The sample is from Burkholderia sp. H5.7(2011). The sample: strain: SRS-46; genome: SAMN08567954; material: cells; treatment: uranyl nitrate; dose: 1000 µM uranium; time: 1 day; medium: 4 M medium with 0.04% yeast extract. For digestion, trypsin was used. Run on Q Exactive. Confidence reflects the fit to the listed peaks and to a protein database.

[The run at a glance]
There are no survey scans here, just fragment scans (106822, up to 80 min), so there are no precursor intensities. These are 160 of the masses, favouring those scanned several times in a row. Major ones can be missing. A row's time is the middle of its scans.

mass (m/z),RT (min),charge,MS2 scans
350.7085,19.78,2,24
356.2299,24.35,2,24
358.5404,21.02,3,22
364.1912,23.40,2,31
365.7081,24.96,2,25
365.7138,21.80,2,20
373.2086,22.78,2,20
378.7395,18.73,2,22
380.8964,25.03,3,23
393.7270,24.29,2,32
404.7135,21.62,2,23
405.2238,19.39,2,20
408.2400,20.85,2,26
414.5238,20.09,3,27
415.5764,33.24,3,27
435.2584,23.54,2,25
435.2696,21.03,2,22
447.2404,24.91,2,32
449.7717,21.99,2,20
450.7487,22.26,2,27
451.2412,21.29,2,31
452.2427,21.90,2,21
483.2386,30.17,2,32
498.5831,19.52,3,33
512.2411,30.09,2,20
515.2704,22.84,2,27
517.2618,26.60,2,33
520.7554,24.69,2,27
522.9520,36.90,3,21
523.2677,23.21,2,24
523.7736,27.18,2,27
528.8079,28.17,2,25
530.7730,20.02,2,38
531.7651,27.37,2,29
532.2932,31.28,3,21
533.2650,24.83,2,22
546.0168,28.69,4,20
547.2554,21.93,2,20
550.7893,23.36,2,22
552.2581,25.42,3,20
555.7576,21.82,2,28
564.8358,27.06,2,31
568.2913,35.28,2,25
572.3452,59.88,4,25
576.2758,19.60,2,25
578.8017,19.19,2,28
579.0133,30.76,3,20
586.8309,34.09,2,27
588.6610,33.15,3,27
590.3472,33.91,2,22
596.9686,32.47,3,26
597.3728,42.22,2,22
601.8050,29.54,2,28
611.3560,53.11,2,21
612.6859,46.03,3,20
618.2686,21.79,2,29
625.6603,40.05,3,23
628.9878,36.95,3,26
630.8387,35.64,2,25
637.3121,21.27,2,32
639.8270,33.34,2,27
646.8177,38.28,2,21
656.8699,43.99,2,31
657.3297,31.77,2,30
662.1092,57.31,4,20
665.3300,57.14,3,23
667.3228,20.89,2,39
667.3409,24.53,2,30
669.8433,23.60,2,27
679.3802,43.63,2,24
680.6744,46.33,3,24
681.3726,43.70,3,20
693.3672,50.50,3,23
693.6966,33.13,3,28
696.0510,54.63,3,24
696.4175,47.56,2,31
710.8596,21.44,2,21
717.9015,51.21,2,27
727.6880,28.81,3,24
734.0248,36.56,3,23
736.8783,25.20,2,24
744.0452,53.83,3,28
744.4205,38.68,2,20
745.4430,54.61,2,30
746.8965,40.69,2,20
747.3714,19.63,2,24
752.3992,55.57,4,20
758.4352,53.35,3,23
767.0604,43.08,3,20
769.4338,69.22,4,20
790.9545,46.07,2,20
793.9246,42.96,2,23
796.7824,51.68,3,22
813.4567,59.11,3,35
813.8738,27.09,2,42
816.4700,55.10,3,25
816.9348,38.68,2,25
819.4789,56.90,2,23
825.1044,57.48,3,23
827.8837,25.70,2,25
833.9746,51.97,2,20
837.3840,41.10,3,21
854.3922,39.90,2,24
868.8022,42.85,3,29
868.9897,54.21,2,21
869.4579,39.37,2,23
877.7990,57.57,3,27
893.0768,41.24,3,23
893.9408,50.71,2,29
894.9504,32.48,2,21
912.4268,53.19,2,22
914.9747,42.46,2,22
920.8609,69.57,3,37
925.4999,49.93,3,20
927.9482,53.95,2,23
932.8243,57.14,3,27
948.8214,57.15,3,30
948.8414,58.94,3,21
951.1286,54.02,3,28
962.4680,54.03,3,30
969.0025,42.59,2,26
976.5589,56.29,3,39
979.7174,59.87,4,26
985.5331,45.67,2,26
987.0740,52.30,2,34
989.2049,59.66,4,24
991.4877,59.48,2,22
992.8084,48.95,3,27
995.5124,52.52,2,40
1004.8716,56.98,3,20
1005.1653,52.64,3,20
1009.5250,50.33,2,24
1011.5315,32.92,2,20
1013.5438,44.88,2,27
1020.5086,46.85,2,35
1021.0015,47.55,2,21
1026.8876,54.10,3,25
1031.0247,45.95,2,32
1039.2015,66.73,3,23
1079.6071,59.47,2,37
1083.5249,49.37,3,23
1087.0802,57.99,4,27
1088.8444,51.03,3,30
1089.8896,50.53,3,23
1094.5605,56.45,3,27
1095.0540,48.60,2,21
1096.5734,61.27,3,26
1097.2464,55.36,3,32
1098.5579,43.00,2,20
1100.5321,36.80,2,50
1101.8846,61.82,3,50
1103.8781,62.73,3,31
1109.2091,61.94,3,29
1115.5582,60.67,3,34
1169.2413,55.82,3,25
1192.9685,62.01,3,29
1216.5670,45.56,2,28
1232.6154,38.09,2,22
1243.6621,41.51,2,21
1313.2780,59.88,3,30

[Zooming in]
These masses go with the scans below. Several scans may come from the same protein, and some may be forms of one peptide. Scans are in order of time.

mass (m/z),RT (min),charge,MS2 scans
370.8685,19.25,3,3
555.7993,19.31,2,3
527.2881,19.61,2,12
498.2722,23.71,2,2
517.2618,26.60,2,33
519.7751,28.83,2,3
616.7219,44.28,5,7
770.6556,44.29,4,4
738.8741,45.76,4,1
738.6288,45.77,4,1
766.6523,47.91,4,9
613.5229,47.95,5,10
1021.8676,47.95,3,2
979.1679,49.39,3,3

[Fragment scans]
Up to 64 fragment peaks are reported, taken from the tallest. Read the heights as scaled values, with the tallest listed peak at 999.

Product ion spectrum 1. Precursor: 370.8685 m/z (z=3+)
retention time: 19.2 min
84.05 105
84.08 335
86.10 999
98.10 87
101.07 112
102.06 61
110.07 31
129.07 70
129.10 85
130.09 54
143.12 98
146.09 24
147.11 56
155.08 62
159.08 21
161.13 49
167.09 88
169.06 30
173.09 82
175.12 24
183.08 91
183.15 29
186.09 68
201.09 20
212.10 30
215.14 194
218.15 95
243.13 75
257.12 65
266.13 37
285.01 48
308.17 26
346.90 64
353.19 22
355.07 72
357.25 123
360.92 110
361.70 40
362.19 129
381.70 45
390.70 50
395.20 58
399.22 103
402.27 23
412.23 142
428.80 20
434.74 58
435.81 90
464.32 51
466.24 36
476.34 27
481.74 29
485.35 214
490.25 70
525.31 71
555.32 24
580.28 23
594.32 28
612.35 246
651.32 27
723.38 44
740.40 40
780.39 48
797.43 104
Matched peaks:
| m/z | ion |
|---|---|
| 147.11 | y1 +K |
| 218.15 | y2 +A |
| 412.23 | y3 +H(cam) |
| 525.31 | y4 +L |
| 612.35 | y5 +S |
| 740.40 | y6 +Q |
| 797.43 | y7 +G |
| 399.22 | y7++ |
| 434.74 | y8++ +A |
| 243.13 | b2 +IE |
| 129.10 | y1-H2O |
| 130.09 | y1-NH3 |
| 395.20 | y3-NH3 |
| 723.38 | y6-NH3 |
| 361.70 | y6-H2O++ |
| 362.19 | y6-NH3++ |
| 780.39 | y7-NH3 |
| 390.70 | y7-NH3++ |
| 490.25 | y9-H2O++ |
| 215.14 | a2 |
| 129.07 | internal AG |
| 173.09 | internal EA-CO |
| 183.08 | internal EA-H2O |
| 186.09 | internal GQ |
| 201.09 | internal EA |
| 257.12 | internal AGQ |
| 266.13 | internal H(cam)A |
| 308.17 | internal LH(cam) |
| 466.24 | internal SLH(cam)A |
| 84.05 | imm E-H2O |
| 84.08 | imm K-NH3 |
| 86.10 | imm L/I |
| 101.07 | imm Q |
| 102.06 | imm E |
| 110.07 | imm H |
Interpretation: IEAGQSLH(cam)AK
Probability correct: 0.90

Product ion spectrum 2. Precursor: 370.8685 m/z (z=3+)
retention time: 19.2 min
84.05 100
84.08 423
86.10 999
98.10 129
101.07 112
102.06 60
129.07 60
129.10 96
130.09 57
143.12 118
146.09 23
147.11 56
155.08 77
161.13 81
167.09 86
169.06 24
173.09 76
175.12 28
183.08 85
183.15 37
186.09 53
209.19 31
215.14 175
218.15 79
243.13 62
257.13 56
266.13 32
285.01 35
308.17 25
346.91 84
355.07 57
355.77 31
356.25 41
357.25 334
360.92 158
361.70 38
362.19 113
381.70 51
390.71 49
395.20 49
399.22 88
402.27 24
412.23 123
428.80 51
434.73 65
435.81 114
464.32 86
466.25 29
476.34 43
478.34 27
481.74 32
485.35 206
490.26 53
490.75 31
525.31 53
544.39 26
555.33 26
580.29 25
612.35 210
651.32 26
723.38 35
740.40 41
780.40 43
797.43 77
The same precursor as scan 1 and at about the same time. Recurring here: scan 1's y2, y3, y4, y5, y6, y7, y7++ and y8++.
Matched peaks:
| m/z | ion |
|---|---|
| 147.11 | y1 +K |
| 218.15 | y2 +A |
| 412.23 | y3 +H(cam) |
| 525.31 | y4 +L |
| 612.35 | y5 +S |
| 740.40 | y6 +Q |
| 797.43 | y7 +G |
| 399.22 | y7++ |
| 434.73 | y8++ +A |
| 243.13 | b2 +IE |
| 129.10 | y1-H2O |
| 130.09 | y1-NH3 |
| 395.20 | y3-NH3 |
| 723.38 | y6-NH3 |
| 361.70 | y6-H2O++ |
| 362.19 | y6-NH3++ |
| 780.40 | y7-NH3 |
| 390.71 | y7-NH3++ |
| 215.14 | a2 |
| 129.07 | internal AG |
| 186.09 | internal GQ |
| 257.13 | internal AGQ |
| 266.13 | internal H(cam)A |
| 308.17 | internal LH(cam) |
| 84.05 | imm E-H2O |
| 84.08 | imm K-NH3 |
| 86.10 | imm L/I |
| 101.07 | imm Q |
| 102.06 | imm E |
Interpretation: IEAGQSLH(cam)AK
Probability correct: 0.90

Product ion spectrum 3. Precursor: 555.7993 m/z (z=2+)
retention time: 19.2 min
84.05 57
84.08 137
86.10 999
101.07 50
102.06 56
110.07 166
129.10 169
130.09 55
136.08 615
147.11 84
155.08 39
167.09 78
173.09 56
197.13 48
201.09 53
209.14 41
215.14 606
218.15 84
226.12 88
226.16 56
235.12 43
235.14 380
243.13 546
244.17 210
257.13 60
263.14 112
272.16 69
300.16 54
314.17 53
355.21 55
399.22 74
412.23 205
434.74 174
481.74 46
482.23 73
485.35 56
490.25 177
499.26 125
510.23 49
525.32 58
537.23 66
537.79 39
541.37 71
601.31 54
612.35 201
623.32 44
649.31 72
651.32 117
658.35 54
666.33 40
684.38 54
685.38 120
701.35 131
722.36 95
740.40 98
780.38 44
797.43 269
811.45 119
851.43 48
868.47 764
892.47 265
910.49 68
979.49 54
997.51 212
The same neutral mass as scan 1, in a different charge state and at about the same time. The peaks in common include scan 1's y1, y2, y3, y4, y5, y7, y7++ and y8++.
Matched peaks:
| m/z | ion |
|---|---|
| 147.11 | y1 +K |
| 218.15 | y2 +A |
| 412.23 | y3 +H(cam) |
| 525.32 | y4 +L |
| 612.35 | y5 +S |
| 797.43 | y7 +GQ |
| 399.22 | y7++ |
| 868.47 | y8 +A |
| 434.74 | y8++ |
| 997.51 | y9 +E |
| 243.13 | b2 +IE |
| 314.17 | b3 +A |
| 499.26 | b5 +GQ |
| 129.10 | y1-H2O |
| 130.09 | y1-NH3 |
| 979.49 | y9-H2O |
| 490.25 | y9-H2O++ |
| 215.14 | a2 |
| 173.09 | internal EA-CO |
| 201.09 | internal EA |
| 257.13 | internal AGQ |
| 84.05 | imm E-H2O |
| 84.08 | imm K-NH3 |
| 86.10 | imm L/I |
| 101.07 | imm Q |
| 102.06 | imm E |
| 110.07 | imm H |
Interpretation: IEAGQSLH(cam)AK
Probability correct: 0.75

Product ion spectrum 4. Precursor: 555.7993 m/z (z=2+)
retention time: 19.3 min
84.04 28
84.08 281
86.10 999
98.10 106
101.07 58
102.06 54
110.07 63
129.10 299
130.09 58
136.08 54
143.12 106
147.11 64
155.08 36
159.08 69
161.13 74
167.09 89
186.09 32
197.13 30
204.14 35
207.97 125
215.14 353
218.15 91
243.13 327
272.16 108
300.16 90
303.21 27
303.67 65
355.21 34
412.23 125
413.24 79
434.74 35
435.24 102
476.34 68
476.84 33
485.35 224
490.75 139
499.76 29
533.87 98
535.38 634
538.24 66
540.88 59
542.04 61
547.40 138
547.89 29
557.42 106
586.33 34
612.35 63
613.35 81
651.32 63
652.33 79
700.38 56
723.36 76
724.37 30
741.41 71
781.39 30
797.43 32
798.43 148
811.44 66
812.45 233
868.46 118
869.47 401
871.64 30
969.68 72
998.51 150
The same neutral mass as scan 1, in a different charge state and at about the same time. Recurring here: that scan's b2, y1, y2, y3, y5, y7 and y8++.
Matched peaks:
| m/z | ion |
|---|---|
| 147.11 | y1 +K |
| 218.15 | y2 +A |
| 412.23 | y3 +H(cam) |
| 612.35 | y5 +SL |
| 797.43 | y7 +GQ |
| 868.46 | y8 +A |
| 434.74 | y8++ |
| 243.13 | b2 +IE |
| 129.10 | y1-H2O |
| 130.09 | y1-NH3 |
| 490.75 | y9-NH3++ |
| 215.14 | a2 |
| 84.04 | imm E-H2O |
| 84.08 | imm K-NH3 |
| 86.10 | imm L/I |
| 101.07 | imm Q |
| 102.06 | imm E |
| 110.07 | imm H |
Interpretation: IEAGQSLH(cam)AK
Probability correct: 0.75

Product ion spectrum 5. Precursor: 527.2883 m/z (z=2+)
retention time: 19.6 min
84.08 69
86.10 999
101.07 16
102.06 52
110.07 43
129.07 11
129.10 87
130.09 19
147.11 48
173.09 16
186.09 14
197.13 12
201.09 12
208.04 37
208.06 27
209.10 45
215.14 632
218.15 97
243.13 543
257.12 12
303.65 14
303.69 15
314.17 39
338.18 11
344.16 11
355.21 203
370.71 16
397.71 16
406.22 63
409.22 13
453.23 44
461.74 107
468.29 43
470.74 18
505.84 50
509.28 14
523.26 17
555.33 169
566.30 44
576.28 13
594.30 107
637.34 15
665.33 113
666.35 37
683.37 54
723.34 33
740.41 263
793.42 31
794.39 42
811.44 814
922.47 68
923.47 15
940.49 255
Compared with scan 1, this peptide measures about 57.02 Da lighter. Recurring here: that scan's b2, y1 and y2. Shifted by that mass, divided by the ion's charge: scan 1's y3 to 355.21, y4 to 468.29, y5 to 555.33, y7 to 740.41, y7++ to 370.71.
Matched peaks:
| m/z | ion |
|---|---|
| 147.11 | y1 +K |
| 218.15 | y2 +A |
| 355.21 | y3 +H |
| 468.29 | y4 +L |
| 555.33 | y5 +S |
| 740.41 | y7 +GQ |
| 370.71 | y7++ |
| 811.44 | y8 +A |
| 406.22 | y8++ |
| 940.49 | y9 +E |
| 470.74 | y9++ |
| 243.13 | b2 +IE |
| 314.17 | b3 +A |
| 129.10 | y1-H2O |
| 130.09 | y1-NH3 |
| 338.18 | y3-NH3 |
| 666.35 | y6-NH3 |
| 793.42 | y8-H2O |
| 397.71 | y8-NH3++ |
| 922.47 | y9-H2O |
| 923.47 | y9-NH3 |
| 461.74 | y9-H2O++ |
| 215.14 | a2 |
| 129.07 | internal AG |
| 173.09 | internal EA-CO |
| 186.09 | internal GQ |
| 201.09 | internal EA |
| 209.10 | internal HA |
| 257.12 | internal AGQ |
| 344.16 | internal AGQS |
| 409.22 | internal SLHA |
| 84.08 | imm K-NH3 |
| 86.10 | imm L/I |
| 101.07 | imm Q |
| 102.06 | imm E |
| 110.07 | imm H |
Interpretation: IEAGQSLHAK
Probability correct: 0.99

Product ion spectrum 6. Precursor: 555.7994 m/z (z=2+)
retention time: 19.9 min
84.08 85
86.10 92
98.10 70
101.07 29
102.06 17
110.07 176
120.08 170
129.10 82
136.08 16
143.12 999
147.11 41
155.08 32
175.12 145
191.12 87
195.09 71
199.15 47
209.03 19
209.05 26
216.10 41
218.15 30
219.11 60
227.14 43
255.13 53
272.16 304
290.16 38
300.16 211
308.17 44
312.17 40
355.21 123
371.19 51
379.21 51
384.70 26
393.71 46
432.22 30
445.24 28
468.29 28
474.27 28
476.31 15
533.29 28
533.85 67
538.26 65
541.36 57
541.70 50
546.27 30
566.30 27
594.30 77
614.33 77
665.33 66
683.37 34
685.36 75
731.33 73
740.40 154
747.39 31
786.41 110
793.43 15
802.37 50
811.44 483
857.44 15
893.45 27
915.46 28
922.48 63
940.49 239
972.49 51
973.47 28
Compared with scan 5, the neutral mass is about 57.02 Da heavier. The peaks in common include scan 5's y1, y2, y3, y4, y7, y8 and y9. Shifted by that mass: that scan's b2 to 300.16, b3 to 371.19.
Matched peaks:
| m/z | ion |
|---|---|
| 147.11 | y1 +K |
| 218.15 | y2 +A |
| 355.21 | y3 +H |
| 468.29 | y4 +L |
| 740.40 | y7 +GQS |
| 811.44 | y8 +A |
| 940.49 | y9 +E |
| 300.16 | b2 +(cam)-IE |
| 371.19 | b3 +A |
| 893.45 | b8 |
| 129.10 | y1-H2O |
| 793.43 | y8-H2O |
| 922.48 | y9-H2O |
| 538.26 | b5-H2O |
| 143.12 | a1 |
| 272.16 | a2 |
| 216.10 | internal QS |
| 84.08 | imm K-NH3 |
| 86.10 | imm L/I |
| 101.07 | imm Q |
| 102.06 | imm E |
| 110.07 | imm H |
Interpretation: (cam)-IEAGQSLHAK
Probability correct: 0.75

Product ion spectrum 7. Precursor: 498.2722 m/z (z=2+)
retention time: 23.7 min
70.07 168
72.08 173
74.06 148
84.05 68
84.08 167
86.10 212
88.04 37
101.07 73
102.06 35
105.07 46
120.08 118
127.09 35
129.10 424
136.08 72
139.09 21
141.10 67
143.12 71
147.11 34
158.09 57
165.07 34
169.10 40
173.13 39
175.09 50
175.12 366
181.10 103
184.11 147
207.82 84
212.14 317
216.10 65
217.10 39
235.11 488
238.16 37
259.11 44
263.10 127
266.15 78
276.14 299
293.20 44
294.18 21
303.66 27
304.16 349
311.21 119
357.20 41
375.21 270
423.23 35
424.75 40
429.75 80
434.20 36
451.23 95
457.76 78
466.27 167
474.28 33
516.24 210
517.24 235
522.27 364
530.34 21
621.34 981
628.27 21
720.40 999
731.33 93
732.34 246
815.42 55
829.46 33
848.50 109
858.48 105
Matched peaks:
| m/z | ion |
|---|---|
| 175.12 | y1 +R |
| 304.16 | y2 +E |
| 451.23 | y3 +F |
| 522.27 | y4 +A |
| 621.34 | y5 +V |
| 720.40 | y6 +V |
| 848.50 | y7 +K |
| 424.75 | y7++ |
| 276.14 | b2 +M(ox)K |
| 375.21 | b3 +V |
| 474.28 | b4 +V |
| 158.09 | y1-NH3 |
| 434.20 | y3-NH3 |
| 212.14 | b2-CH4SO |
| 259.11 | b2-NH3 |
| 311.21 | b3-CH4SO |
| 357.20 | b3-H2O |
| 466.27 | parent-CH4SO++ |
| 72.08 | imm V |
| 84.05 | imm E-H2O |
| 84.08 | imm K-NH3 |
| 102.06 | imm E |
| 120.08 | imm F |
Interpretation: M(ox)KVVAFER
Probability correct: 0.99

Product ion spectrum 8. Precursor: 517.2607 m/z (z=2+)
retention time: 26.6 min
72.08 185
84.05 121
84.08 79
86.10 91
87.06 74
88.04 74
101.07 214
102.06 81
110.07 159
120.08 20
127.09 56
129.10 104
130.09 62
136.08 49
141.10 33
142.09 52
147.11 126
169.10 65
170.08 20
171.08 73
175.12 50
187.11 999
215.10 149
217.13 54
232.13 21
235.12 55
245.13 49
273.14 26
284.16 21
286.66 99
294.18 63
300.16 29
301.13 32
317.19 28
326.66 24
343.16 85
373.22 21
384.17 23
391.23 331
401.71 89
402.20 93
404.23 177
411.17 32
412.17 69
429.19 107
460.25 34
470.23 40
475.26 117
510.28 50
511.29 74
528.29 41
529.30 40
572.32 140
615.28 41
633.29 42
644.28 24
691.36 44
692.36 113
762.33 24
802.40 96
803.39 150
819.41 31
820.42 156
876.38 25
Matched peaks:
| m/z | ion |
|---|---|
| 147.11 | y1 +K |
| 294.18 | y2 +F |
| 391.23 | y3 +P |
| 528.29 | y4 +H |
| 691.36 | y5 +Y |
| 819.41 | y6 +Q |
| 215.10 | b2 +DV |
| 343.16 | b3 +Q |
| 129.10 | y1-H2O |
| 130.09 | y1-NH3 |
| 373.22 | y3-H2O |
| 510.28 | y4-H2O |
| 88.04 | a1 |
| 187.11 | a2 |
| 217.13 | internal PF-CO |
| 235.12 | internal HP |
| 245.13 | internal PF |
| 273.14 | internal YH-CO |
| 301.13 | internal YH |
| 429.19 | internal QYH |
| 72.08 | imm V |
| 84.05 | imm Q-NH3 |
| 84.08 | imm K-NH3 |
| 101.07 | imm Q |
| 110.07 | imm H |
| 120.08 | imm F |
| 136.08 | imm Y |
Interpretation: DVQYHPFK
Probability correct: 0.99

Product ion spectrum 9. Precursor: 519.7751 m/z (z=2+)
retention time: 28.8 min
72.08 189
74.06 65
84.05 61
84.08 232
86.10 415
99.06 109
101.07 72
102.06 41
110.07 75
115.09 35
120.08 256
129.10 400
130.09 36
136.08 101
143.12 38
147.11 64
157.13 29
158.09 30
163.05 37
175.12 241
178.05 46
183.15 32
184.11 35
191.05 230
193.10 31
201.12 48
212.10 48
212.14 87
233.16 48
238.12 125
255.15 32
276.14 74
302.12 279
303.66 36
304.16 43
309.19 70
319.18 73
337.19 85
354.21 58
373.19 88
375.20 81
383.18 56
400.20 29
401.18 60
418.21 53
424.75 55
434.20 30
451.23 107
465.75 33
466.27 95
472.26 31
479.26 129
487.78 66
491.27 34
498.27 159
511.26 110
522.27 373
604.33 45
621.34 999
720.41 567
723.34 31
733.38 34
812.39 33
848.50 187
Relative to scan 7, this peptide measures about 43.01 Da heavier. Recurring here: scan 7's y1, y2, y3, y4, y5, y6, y7 and y7++. Moved by the same mass: that scan's b3 to 418.21.
Matched peaks:
| m/z | ion |
|---|---|
| 175.12 | y1 +R |
| 304.16 | y2 +E |
| 451.23 | y3 +F |
| 522.27 | y4 +A |
| 621.34 | y5 +V |
| 720.41 | y6 +V |
| 848.50 | y7 +K |
| 424.75 | y7++ |
| 191.05 | b1 +(carb)-M(ox) |
| 418.21 | b3 +KV |
| 158.09 | y1-NH3 |
| 434.20 | y3-NH3 |
| 255.15 | b2-CH4SO |
| 302.12 | b2-NH3 |
| 354.21 | b3-CH4SO |
| 400.20 | b3-H2O |
| 401.18 | b3-NH3 |
| 163.05 | a1 |
| 487.78 | parent-CH4SO++ |
| 511.26 | parent-NH3++ |
| 72.08 | imm V |
| 84.05 | imm E-H2O |
| 84.08 | imm K-NH3 |
| 102.06 | imm E |
| 120.08 | imm F |
Interpretation: (carb)-M(ox)KVVAFER
Probability correct: 0.90

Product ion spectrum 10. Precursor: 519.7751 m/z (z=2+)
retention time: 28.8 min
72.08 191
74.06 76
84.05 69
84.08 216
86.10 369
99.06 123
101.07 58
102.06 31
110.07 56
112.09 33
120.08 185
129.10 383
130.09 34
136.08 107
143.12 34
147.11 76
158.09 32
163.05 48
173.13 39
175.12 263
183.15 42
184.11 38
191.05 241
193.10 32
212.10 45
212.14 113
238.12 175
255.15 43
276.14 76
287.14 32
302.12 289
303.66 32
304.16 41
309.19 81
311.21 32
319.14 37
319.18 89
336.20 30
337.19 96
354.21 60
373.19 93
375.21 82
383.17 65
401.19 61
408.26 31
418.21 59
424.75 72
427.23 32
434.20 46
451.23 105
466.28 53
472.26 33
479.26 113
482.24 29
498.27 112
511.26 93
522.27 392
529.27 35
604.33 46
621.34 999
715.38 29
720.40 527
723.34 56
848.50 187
The same precursor as scan 9 and at about the same time. The peaks in common include scan 9's y1, y2, y3, y4, y5, y6, y7 and y7++.
Matched peaks:
| m/z | ion |
|---|---|
| 175.12 | y1 +R |
| 304.16 | y2 +E |
| 451.23 | y3 +F |
| 522.27 | y4 +A |
| 621.34 | y5 +V |
| 720.40 | y6 +V |
| 848.50 | y7 +K |
| 424.75 | y7++ |
| 191.05 | b1 +(carb)-M(ox) |
| 319.14 | b2 +K |
| 418.21 | b3 +V |
| 158.09 | y1-NH3 |
| 287.14 | y2-NH3 |
| 434.20 | y3-NH3 |
| 255.15 | b2-CH4SO |
| 302.12 | b2-NH3 |
| 354.21 | b3-CH4SO |
| 401.19 | b3-NH3 |
| 163.05 | a1 |
| 511.26 | parent-NH3++ |
| 72.08 | imm V |
| 84.05 | imm E-H2O |
| 84.08 | imm K-NH3 |
| 102.06 | imm E |
| 112.09 | imm R-NH3 |
| 120.08 | imm F |
Interpretation: (carb)-M(ox)KVVAFER
Probability correct: 0.90

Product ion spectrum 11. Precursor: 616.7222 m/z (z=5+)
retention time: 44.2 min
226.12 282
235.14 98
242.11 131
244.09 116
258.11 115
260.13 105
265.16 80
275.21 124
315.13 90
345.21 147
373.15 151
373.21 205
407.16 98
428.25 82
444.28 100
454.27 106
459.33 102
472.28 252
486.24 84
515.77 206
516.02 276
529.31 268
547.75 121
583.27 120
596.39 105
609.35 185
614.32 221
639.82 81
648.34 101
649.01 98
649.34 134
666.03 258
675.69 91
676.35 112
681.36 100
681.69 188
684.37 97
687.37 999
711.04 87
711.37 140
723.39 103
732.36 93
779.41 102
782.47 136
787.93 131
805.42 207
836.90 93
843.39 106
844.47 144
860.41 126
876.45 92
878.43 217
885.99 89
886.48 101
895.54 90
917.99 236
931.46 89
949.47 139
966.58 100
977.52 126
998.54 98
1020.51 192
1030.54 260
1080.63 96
Matched peaks:
| m/z | ion |
|---|---|
| 275.21 | y2 +KK |
| 459.33 | y4 +AL |
| 596.39 | y5 +H |
| 782.47 | y6 +W |
| 895.54 | y7 +L |
| 1080.63 | y9 +NA |
| 609.35 | y10++ +H |
| 787.93 | y13++ +ELD |
| 844.47 | y14++ +I |
| 917.99 | y15++ +M(ox) |
| 1030.54 | y17++ +PQ |
| 687.37 | y17+++ |
| 711.04 | y18+++ +A |
| 260.13 | b3 +TTG |
| 373.21 | b4 +I |
| 472.28 | b5 +V |
| 878.43 | b9 |
| 949.47 | b10 +A |
| 779.41 | y13-NH3++ |
| 885.99 | y15-CH4SO++ |
| 998.54 | y17-CH4SO++ |
| 242.11 | b3-H2O |
| 454.27 | b5-H2O |
| 860.41 | b9-H2O |
| 931.46 | b10-H2O |
| 345.21 | a4 |
| 444.28 | a5 |
| 226.12 | internal PQ |
| 244.09 | internal GGE |
| 258.11 | internal GEA |
| 315.13 | internal GGEA |
| 373.15 | internal PQM(ox) |
| 407.16 | internal YGGE |
| 486.24 | internal PQM(ox)I |
| 711.37 | y18+++ iso1 |
Interpretation: TTGIVYGGEAAPQM(ox)IELDHNALWHALKK
Probability correct: 0.99

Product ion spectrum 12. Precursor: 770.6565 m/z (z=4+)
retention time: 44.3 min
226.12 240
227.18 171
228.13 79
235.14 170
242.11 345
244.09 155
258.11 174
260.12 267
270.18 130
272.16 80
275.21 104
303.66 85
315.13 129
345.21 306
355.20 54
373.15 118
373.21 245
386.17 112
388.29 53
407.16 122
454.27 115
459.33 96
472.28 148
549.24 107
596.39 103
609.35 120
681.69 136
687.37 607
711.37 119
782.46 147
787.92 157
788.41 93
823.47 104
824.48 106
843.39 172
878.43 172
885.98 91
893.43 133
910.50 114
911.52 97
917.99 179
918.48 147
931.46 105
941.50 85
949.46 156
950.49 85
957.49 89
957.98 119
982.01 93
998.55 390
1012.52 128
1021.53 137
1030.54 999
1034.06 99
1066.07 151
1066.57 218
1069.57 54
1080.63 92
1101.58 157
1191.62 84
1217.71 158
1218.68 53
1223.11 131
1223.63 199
Same neutral mass as scan 11, in a different charge state and at about the same time. The peaks in common include that scan's y5, y6, y9, y10++, y13++, y15++, y17++ and y17+++.
Matched peaks:
| m/z | ion |
|---|---|
| 275.21 | y2 +KK |
| 388.29 | y3 +L |
| 459.33 | y4 +A |
| 596.39 | y5 +H |
| 782.46 | y6 +W |
| 1080.63 | y9 +NAL |
| 1217.71 | y10 +H |
| 609.35 | y10++ |
| 787.92 | y13++ +ELD |
| 917.99 | y15++ +M(ox)I |
| 982.01 | y16++ +Q |
| 1030.54 | y17++ +P |
| 687.37 | y17+++ |
| 1066.07 | y18++ +A |
| 1101.58 | y19++ +A |
| 1223.11 | y22++ +GGE |
| 260.12 | b3 +TTG |
| 373.21 | b4 +I |
| 472.28 | b5 +V |
| 878.43 | b9 |
| 949.46 | b10 +A |
| 998.55 | y17-CH4SO++ |
| 1021.53 | y17-H2O++ |
| 1034.06 | y18-CH4SO++ |
| 242.11 | b3-H2O |
| 355.20 | b4-H2O |
| 454.27 | b5-H2O |
| 931.46 | b10-H2O |
| 345.21 | a4 |
| 226.12 | internal PQ |
| 244.09 | internal GGE |
| 258.11 | internal GEA |
| 270.18 | internal GIV |
| 272.16 | internal TGI |
| 315.13 | internal GGEA |
| 373.15 | internal PQM(ox) |
| 407.16 | internal YGGE |
| 1066.57 | y18++ iso1 |
Interpretation: TTGIVYGGEAAPQM(ox)IELDHNALWHALKK
Probability correct: 0.90

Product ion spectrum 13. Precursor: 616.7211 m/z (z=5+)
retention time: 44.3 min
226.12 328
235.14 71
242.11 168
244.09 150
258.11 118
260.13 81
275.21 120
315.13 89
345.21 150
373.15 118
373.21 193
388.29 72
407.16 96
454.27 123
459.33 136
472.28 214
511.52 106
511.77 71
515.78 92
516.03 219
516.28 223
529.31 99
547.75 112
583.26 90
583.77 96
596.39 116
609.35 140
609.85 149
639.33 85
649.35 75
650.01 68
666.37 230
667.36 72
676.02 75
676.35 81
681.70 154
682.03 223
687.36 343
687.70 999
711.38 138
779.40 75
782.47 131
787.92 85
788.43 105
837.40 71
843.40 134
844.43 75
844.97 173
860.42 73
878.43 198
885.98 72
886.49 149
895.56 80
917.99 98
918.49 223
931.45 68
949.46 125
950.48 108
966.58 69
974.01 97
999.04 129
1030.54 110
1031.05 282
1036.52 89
Same precursor as scan 11 and at about the same time. Recurring here: that scan's y5, y6, y7, y10++, y13++, y15++, y17++ and y17+++.
Matched peaks:
| m/z | ion |
|---|---|
| 275.21 | y2 +KK |
| 388.29 | y3 +L |
| 459.33 | y4 +A |
| 596.39 | y5 +H |
| 782.47 | y6 +W |
| 895.56 | y7 +L |
| 966.58 | y8 +A |
| 609.35 | y10++ +HN |
| 787.92 | y13++ +ELD |
| 917.99 | y15++ +M(ox)I |
| 1030.54 | y17++ +PQ |
| 687.36 | y17+++ |
| 260.13 | b3 +TTG |
| 373.21 | b4 +I |
| 472.28 | b5 +V |
| 878.43 | b9 |
| 949.46 | b10 +A |
| 242.11 | b3-H2O |
| 454.27 | b5-H2O |
| 860.42 | b9-H2O |
| 931.45 | b10-H2O |
| 345.21 | a4 |
| 244.09 | internal GGE |
| 258.11 | internal GEA |
| 315.13 | internal GGEA |
| 373.15 | internal PQM(ox) |
| 407.16 | internal YGGE |
| 609.85 | y10++ iso1 |
| 788.43 | y13++ iso1 |
Interpretation: TTGIVYGGEAAPQM(ox)IELDHNALWHALKK
Probability correct: 0.99

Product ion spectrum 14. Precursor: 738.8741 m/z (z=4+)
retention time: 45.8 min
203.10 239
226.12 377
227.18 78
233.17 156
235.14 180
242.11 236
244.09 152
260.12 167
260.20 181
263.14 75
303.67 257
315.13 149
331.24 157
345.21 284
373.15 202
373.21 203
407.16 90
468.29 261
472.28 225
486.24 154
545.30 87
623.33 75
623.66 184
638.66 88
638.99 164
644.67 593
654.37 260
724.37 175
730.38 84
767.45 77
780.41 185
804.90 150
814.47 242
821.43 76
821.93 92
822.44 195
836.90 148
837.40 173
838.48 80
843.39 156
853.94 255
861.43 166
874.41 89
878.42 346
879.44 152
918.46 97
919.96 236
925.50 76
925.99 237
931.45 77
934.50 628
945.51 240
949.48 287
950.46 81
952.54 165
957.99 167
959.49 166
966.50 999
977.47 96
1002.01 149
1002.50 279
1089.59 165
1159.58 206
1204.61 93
Matched peaks:
| m/z | ion |
|---|---|
| 260.20 | y2 +LK |
| 331.24 | y3 +A |
| 468.29 | y4 +H |
| 654.37 | y5 +W |
| 767.45 | y6 +L |
| 838.48 | y7 +A |
| 952.54 | y8 +N |
| 1089.59 | y9 +H |
| 545.30 | y9++ |
| 1204.61 | y10 +D |
| 780.41 | y13++ +IEL |
| 853.94 | y14++ +M(ox) |
| 966.50 | y16++ +PQ |
| 644.67 | y16+++ |
| 1002.01 | y17++ +A |
| 203.10 | b2 +TT |
| 260.12 | b3 +G |
| 373.21 | b4 +I |
| 472.28 | b5 +V |
| 878.42 | b9 |
| 949.48 | b10 +A |
| 874.41 | b24+++ |
| 821.93 | y14-CH4SO++ |
| 957.99 | y16-NH3++ |
| 242.11 | b3-H2O |
| 931.45 | b10-H2O |
| 1002.50 | b11-H2O |
| 345.21 | a4 |
| 226.12 | internal PQ |
| 235.14 | internal VY-CO |
| 244.09 | internal GGE |
| 263.14 | internal VY |
| 315.13 | internal GGEA |
| 373.15 | internal PQM(ox) |
| 407.16 | internal YGGE |
| 486.24 | internal PQM(ox)I |
| 822.44 | y14-CH4SO++ iso1 |
Interpretation: TTGIVYGGEAAPQM(ox)IELDHNALWHALK selected as M+1
Probability correct: 0.85

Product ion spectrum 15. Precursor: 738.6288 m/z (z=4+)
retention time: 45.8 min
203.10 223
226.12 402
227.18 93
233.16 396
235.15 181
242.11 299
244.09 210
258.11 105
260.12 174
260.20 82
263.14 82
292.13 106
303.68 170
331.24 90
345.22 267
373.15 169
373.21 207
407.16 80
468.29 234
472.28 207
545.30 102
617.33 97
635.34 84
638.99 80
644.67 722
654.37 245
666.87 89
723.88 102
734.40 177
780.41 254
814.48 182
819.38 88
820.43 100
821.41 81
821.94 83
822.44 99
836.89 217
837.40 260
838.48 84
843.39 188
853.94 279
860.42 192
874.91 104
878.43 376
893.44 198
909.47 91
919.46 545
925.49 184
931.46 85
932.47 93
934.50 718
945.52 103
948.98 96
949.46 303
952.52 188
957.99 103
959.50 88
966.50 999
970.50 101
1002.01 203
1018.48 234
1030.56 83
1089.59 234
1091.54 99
Compared with scan 13, this peptide measures about 128.08 Da lighter. The peaks in common include scan 13's b3, b4, b5, b9 and b10. Shifted by that mass, divided by the ion's charge: scan 13's y8 to 838.48 (y7 here), y10++ to 545.30 (y9++ here), y13++ to 723.88 (y12++ here), y15++ to 853.94 (y14++ here), y17++ to 966.50 (y16++ here).
Matched peaks:
| m/z | ion |
|---|---|
| 260.20 | y2 +LK |
| 331.24 | y3 +A |
| 468.29 | y4 +H |
| 654.37 | y5 +W |
| 838.48 | y7 +AL |
| 952.52 | y8 +N |
| 1089.59 | y9 +H |
| 545.30 | y9++ |
| 723.88 | y12++ +ELD |
| 780.41 | y13++ +I |
| 853.94 | y14++ +M(ox) |
| 966.50 | y16++ +PQ |
| 644.67 | y16+++ |
| 1002.01 | y17++ +A |
| 860.42 | y23+++ |
| 203.10 | b2 +TT |
| 260.12 | b3 +G |
| 373.21 | b4 +I |
| 472.28 | b5 +V |
| 635.34 | b6 +Y |
| 878.43 | b9 +GGE |
| 949.46 | b10 +A |
| 821.94 | y14-CH4SO++ |
| 909.47 | y15-NH3++ |
| 934.50 | y16-CH4SO++ |
| 957.99 | y16-NH3++ |
| 242.11 | b3-H2O |
| 617.33 | b6-H2O |
| 931.46 | b10-H2O |
| 345.22 | a4 |
| 226.12 | internal PQ |
| 235.15 | internal VY-CO |
| 244.09 | internal GGE |
| 258.11 | internal GEA |
| 263.14 | internal VY |
| 373.15 | internal PQM(ox) |
| 407.16 | internal YGGE |
| 822.44 | y14-CH4SO++ iso1 |
| 932.47 | b10-H2O iso1 |
Interpretation: TTGIVYGGEAAPQM(ox)IELDHNALWHALK
Probability correct: 0.99

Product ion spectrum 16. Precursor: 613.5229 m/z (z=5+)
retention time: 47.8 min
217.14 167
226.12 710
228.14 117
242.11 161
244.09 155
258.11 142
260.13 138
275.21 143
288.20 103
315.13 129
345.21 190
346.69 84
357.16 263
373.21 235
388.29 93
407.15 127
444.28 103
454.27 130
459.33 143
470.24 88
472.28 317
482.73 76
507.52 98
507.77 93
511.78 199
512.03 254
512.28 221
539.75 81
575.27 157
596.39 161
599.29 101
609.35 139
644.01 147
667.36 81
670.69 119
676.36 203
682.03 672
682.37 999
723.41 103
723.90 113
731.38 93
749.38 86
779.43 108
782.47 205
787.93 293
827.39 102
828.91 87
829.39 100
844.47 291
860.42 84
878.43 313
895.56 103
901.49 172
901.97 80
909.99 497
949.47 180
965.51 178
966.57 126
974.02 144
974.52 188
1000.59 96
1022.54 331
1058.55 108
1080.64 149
Relative to scan 13, this peptide measures about 15.99 Da lighter. The peaks in common include that scan's y2, y3, y4, y5, y6, y7, y10++ and y13++. Moved by the same mass, divided by the ion's charge: scan 13's y15++ to 909.99, y17++ to 1022.54, y17+++ to 682.03.
Matched peaks:
| m/z | ion |
|---|---|
| 275.21 | y2 +KK |
| 388.29 | y3 +L |
| 459.33 | y4 +A |
| 596.39 | y5 +H |
| 782.47 | y6 +W |
| 895.56 | y7 +L |
| 1080.64 | y9 +NA |
| 609.35 | y10++ +H |
| 723.41 | y12++ +LD |
| 787.93 | y13++ +E |
| 844.47 | y14++ +I |
| 909.99 | y15++ +M |
| 974.02 | y16++ +Q |
| 1022.54 | y17++ +P |
| 682.03 | y17+++ |
| 260.13 | b3 +TTG |
| 373.21 | b4 +I |
| 472.28 | b5 +V |
| 749.38 | b8 +YGG |
| 878.43 | b9 +E |
| 949.47 | b10 +A |
| 965.51 | y16-NH3++ |
| 242.11 | b3-H2O |
| 454.27 | b5-H2O |
| 731.38 | b8-H2O |
| 860.42 | b9-H2O |
| 345.21 | a4 |
| 444.28 | a5 |
| 226.12 | internal PQ |
| 244.09 | internal GGE |
| 258.11 | internal GEA |
| 315.13 | internal GGEA |
| 357.16 | internal PQM |
| 407.15 | internal YGGE |
| 470.24 | internal PQMI |
| 599.29 | internal PQMIE |
| 682.37 | y17+++ iso1 |
| 723.90 | y12++ iso1 |
| 974.52 | y16++ iso1 |
Interpretation: TTGIVYGGEAAPQMIELDHNALWHALKK
Probability correct: 0.99

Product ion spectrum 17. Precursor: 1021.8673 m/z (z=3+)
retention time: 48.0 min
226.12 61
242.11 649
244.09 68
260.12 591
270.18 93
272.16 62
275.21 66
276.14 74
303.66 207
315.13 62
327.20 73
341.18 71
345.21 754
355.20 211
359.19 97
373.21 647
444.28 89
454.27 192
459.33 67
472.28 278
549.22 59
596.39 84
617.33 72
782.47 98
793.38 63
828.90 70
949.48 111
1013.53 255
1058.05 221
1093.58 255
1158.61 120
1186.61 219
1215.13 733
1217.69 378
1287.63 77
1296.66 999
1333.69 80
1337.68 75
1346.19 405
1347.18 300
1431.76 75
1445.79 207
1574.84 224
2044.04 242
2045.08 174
Same neutral mass as scan 16, at another charge and at about the same time. Shared peaks include that scan's b3, b4, b5, y2, y4, y5 and y6.
Matched peaks:
| m/z | ion |
|---|---|
| 275.21 | y2 +KK |
| 459.33 | y4 +AL |
| 596.39 | y5 +H |
| 782.47 | y6 +W |
| 1217.69 | y10 |
| 1445.79 | y12 +LD |
| 1574.84 | y13 +E |
| 1058.05 | y18++ |
| 1093.58 | y19++ +A |
| 1186.61 | y21++ +GE |
| 1215.13 | y22++ +G |
| 1296.66 | y23++ +Y |
| 1346.19 | y24++ +V |
| 260.12 | b3 +TTG |
| 373.21 | b4 +I |
| 472.28 | b5 +V |
| 1013.53 | y17-H2O++ |
| 1287.63 | y23-H2O++ |
| 1337.68 | y24-NH3++ |
| 242.11 | b3-H2O |
| 355.20 | b4-H2O |
| 454.27 | b5-H2O |
| 617.33 | b6-H2O |
| 345.21 | a4 |
| 444.28 | a5 |
| 226.12 | internal PQ |
| 244.09 | internal GGE |
| 270.18 | internal GIV |
| 272.16 | internal TGI |
| 315.13 | internal GGEA |
Interpretation: TTGIVYGGEAAPQMIELDHNALWHALKK
Probability correct: 0.99

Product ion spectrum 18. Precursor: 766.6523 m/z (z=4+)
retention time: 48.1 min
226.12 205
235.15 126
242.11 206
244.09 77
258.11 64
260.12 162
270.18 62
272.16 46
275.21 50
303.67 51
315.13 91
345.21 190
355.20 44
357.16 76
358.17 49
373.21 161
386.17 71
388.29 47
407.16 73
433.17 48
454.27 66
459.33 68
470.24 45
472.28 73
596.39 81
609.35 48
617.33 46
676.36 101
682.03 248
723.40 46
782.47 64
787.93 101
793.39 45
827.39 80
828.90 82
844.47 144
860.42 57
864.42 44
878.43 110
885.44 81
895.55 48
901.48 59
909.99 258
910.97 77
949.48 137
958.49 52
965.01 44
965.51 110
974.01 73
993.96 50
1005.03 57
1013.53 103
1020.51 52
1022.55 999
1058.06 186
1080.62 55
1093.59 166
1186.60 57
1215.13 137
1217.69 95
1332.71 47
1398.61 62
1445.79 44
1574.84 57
Same neutral mass as scan 17, in a different charge state and at about the same time. Recurring here: that scan's y6, y10, y12, y13, y18++, y19++, y21++ and y22++.
Matched peaks:
| m/z | ion |
|---|---|
| 275.21 | y2 +KK |
| 388.29 | y3 +L |
| 459.33 | y4 +A |
| 596.39 | y5 +H |
| 782.47 | y6 +W |
| 895.55 | y7 +L |
| 1080.62 | y9 +NA |
| 1217.69 | y10 +H |
| 609.35 | y10++ |
| 1332.71 | y11 +D |
| 1445.79 | y12 +L |
| 723.40 | y12++ |
| 1574.84 | y13 +E |
| 787.93 | y13++ |
| 844.47 | y14++ +I |
| 909.99 | y15++ +M |
| 974.01 | y16++ +Q |
| 1022.55 | y17++ +P |
| 682.03 | y17+++ |
| 1058.06 | y18++ +A |
| 1093.59 | y19++ +A |
| 1186.60 | y21++ +GE |
| 1215.13 | y22++ +G |
| 260.12 | b3 +TTG |
| 373.21 | b4 +I |
| 472.28 | b5 +V |
| 878.43 | b9 |
| 949.48 | b10 +A |
| 1020.51 | b11 +A |
| 901.48 | y15-NH3++ |
| 965.01 | y16-H2O++ |
| 965.51 | y16-NH3++ |
| 1013.53 | y17-H2O++ |
| 242.11 | b3-H2O |
| 355.20 | b4-H2O |
| 454.27 | b5-H2O |
| 617.33 | b6-H2O |
| 860.42 | b9-H2O |
| 345.21 | a4 |
| 226.12 | internal PQ |
| 244.09 | internal GGE |
| 258.11 | internal GEA |
| 270.18 | internal GIV |
| 272.16 | internal TGI |
| 315.13 | internal GGEA |
| 357.16 | internal PQM |
| 407.16 | internal YGGE |
| 470.24 | internal PQMI |
Interpretation: TTGIVYGGEAAPQMIELDHNALWHALKK
Probability correct: 0.99

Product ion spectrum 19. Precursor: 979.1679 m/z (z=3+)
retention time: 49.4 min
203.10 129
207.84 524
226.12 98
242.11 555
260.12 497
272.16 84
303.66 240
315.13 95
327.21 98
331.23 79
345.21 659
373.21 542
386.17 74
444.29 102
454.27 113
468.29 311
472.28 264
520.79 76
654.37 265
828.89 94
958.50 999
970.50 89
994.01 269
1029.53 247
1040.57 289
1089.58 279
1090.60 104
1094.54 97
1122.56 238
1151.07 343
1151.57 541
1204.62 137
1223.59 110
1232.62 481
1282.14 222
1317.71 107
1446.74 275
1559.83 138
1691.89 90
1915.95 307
Against scan 15, this peptide measures about 16.00 Da lighter. Shared peaks include that scan's b2, b3, b4, b5, y3, y4, y5 and y9. Moved by the same mass, divided by the ion's charge: scan 15's y16++ to 958.50, y17++ to 994.01.
Matched peaks:
| m/z | ion |
|---|---|
| 331.23 | y3 +ALK |
| 468.29 | y4 +H |
| 654.37 | y5 +W |
| 1089.58 | y9 |
| 1204.62 | y10 +D |
| 1317.71 | y11 +L |
| 1446.74 | y12 +E |
| 1559.83 | y13 +I |
| 1915.95 | y16 +PQM |
| 958.50 | y16++ |
| 994.01 | y17++ +A |
| 1029.53 | y18++ +A |
| 1122.56 | y20++ +GE |
| 1151.07 | y21++ +G |
| 1232.62 | y22++ +Y |
| 1282.14 | y23++ +V |
| 203.10 | b2 +TT |
| 260.12 | b3 +G |
| 373.21 | b4 +I |
| 472.28 | b5 +V |
| 1223.59 | y22-H2O++ |
| 242.11 | b3-H2O |
| 454.27 | b5-H2O |
| 345.21 | a4 |
| 226.12 | internal PQ |
| 1151.57 | y21++ iso1 |
Interpretation: TTGIVYGGEAAPQMIELDHNALWHALK
Probability correct: 0.99

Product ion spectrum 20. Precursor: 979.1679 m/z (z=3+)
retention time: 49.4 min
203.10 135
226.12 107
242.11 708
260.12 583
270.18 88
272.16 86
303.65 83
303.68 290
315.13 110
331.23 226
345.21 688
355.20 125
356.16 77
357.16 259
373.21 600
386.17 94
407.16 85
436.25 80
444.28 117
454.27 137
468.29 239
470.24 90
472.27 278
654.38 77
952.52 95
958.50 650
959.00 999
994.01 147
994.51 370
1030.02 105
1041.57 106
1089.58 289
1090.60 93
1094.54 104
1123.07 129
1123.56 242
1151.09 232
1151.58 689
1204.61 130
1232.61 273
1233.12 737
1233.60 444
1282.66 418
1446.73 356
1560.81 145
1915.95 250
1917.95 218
Same precursor as scan 19 and at about the same time. Recurring here: that scan's y5, y9, y10, y12, y16++, y17++, y21++ and y22++.
Matched peaks:
| m/z | ion |
|---|---|
| 331.23 | y3 +ALK |
| 468.29 | y4 +H |
| 654.38 | y5 +W |
| 1089.58 | y9 |
| 1204.61 | y10 +D |
| 1446.73 | y12 +EL |
| 958.50 | y16++ |
| 994.01 | y17++ +A |
| 1151.09 | y21++ |
| 1232.61 | y22++ +Y |
| 203.10 | b2 +TT |
| 260.12 | b3 +G |
| 373.21 | b4 +I |
| 472.27 | b5 +V |
| 242.11 | b3-H2O |
| 355.20 | b4-H2O |
| 454.27 | b5-H2O |
| 345.21 | a4 |
| 444.28 | a5 |
| 226.12 | internal PQ |
| 270.18 | internal GIV |
| 272.16 | internal TGI |
| 315.13 | internal GGEA |
| 407.16 | internal YGGE |
| 959.00 | y16++ iso1 |
| 1233.12 | y22++ iso1 |
Interpretation: TTGIVYGGEAAPQMIELDHNALWHALK
Probability correct: 0.99

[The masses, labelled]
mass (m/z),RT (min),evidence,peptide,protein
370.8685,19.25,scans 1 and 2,IEAGQSLH(cam)AK,rplY
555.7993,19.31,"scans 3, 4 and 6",(cam)-IEAGQSLHAK (uncertain),"rplY, if the peptide is right"
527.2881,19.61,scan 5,IEAGQSLHAK,rplY
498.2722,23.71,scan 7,M(ox)KVVAFER,rplY
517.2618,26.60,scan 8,DVQYHPFK,rplY
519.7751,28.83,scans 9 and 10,(carb)-M(ox)KVVAFER,rplY
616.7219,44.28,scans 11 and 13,TTGIVYGGEAAPQM(ox)IELDHNALWHALKK,rplY
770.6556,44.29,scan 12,TTGIVYGGEAAPQM(ox)IELDHNALWHALKK,rplY
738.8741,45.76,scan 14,TTGIVYGGEAAPQM(ox)IELDHNALWHALK selected as M+1,rplY
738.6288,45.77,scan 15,TTGIVYGGEAAPQM(ox)IELDHNALWHALK,rplY
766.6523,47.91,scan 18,TTGIVYGGEAAPQMIELDHNALWHALKK,rplY
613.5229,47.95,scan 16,TTGIVYGGEAAPQMIELDHNALWHALKK,rplY
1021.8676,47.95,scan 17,TTGIVYGGEAAPQMIELDHNALWHALKK,rplY
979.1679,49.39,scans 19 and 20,TTGIVYGGEAAPQMIELDHNALWHALK,rplY

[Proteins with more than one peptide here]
- Scans 1, 2, 5, 7, 8, 9, 10, 11, 12, 13, 14, 15, 16, 17, 18, 19 and 20: 5 peptides of Large ribosomal subunit protein bL25 (rplY, A0AB74CY01, Burkholderia ubonensis). These scans cover residues 1-8, 25-52, 75-82 and 150-159 of its 201 residues. Scans 3, 4 and 6 may belong here too.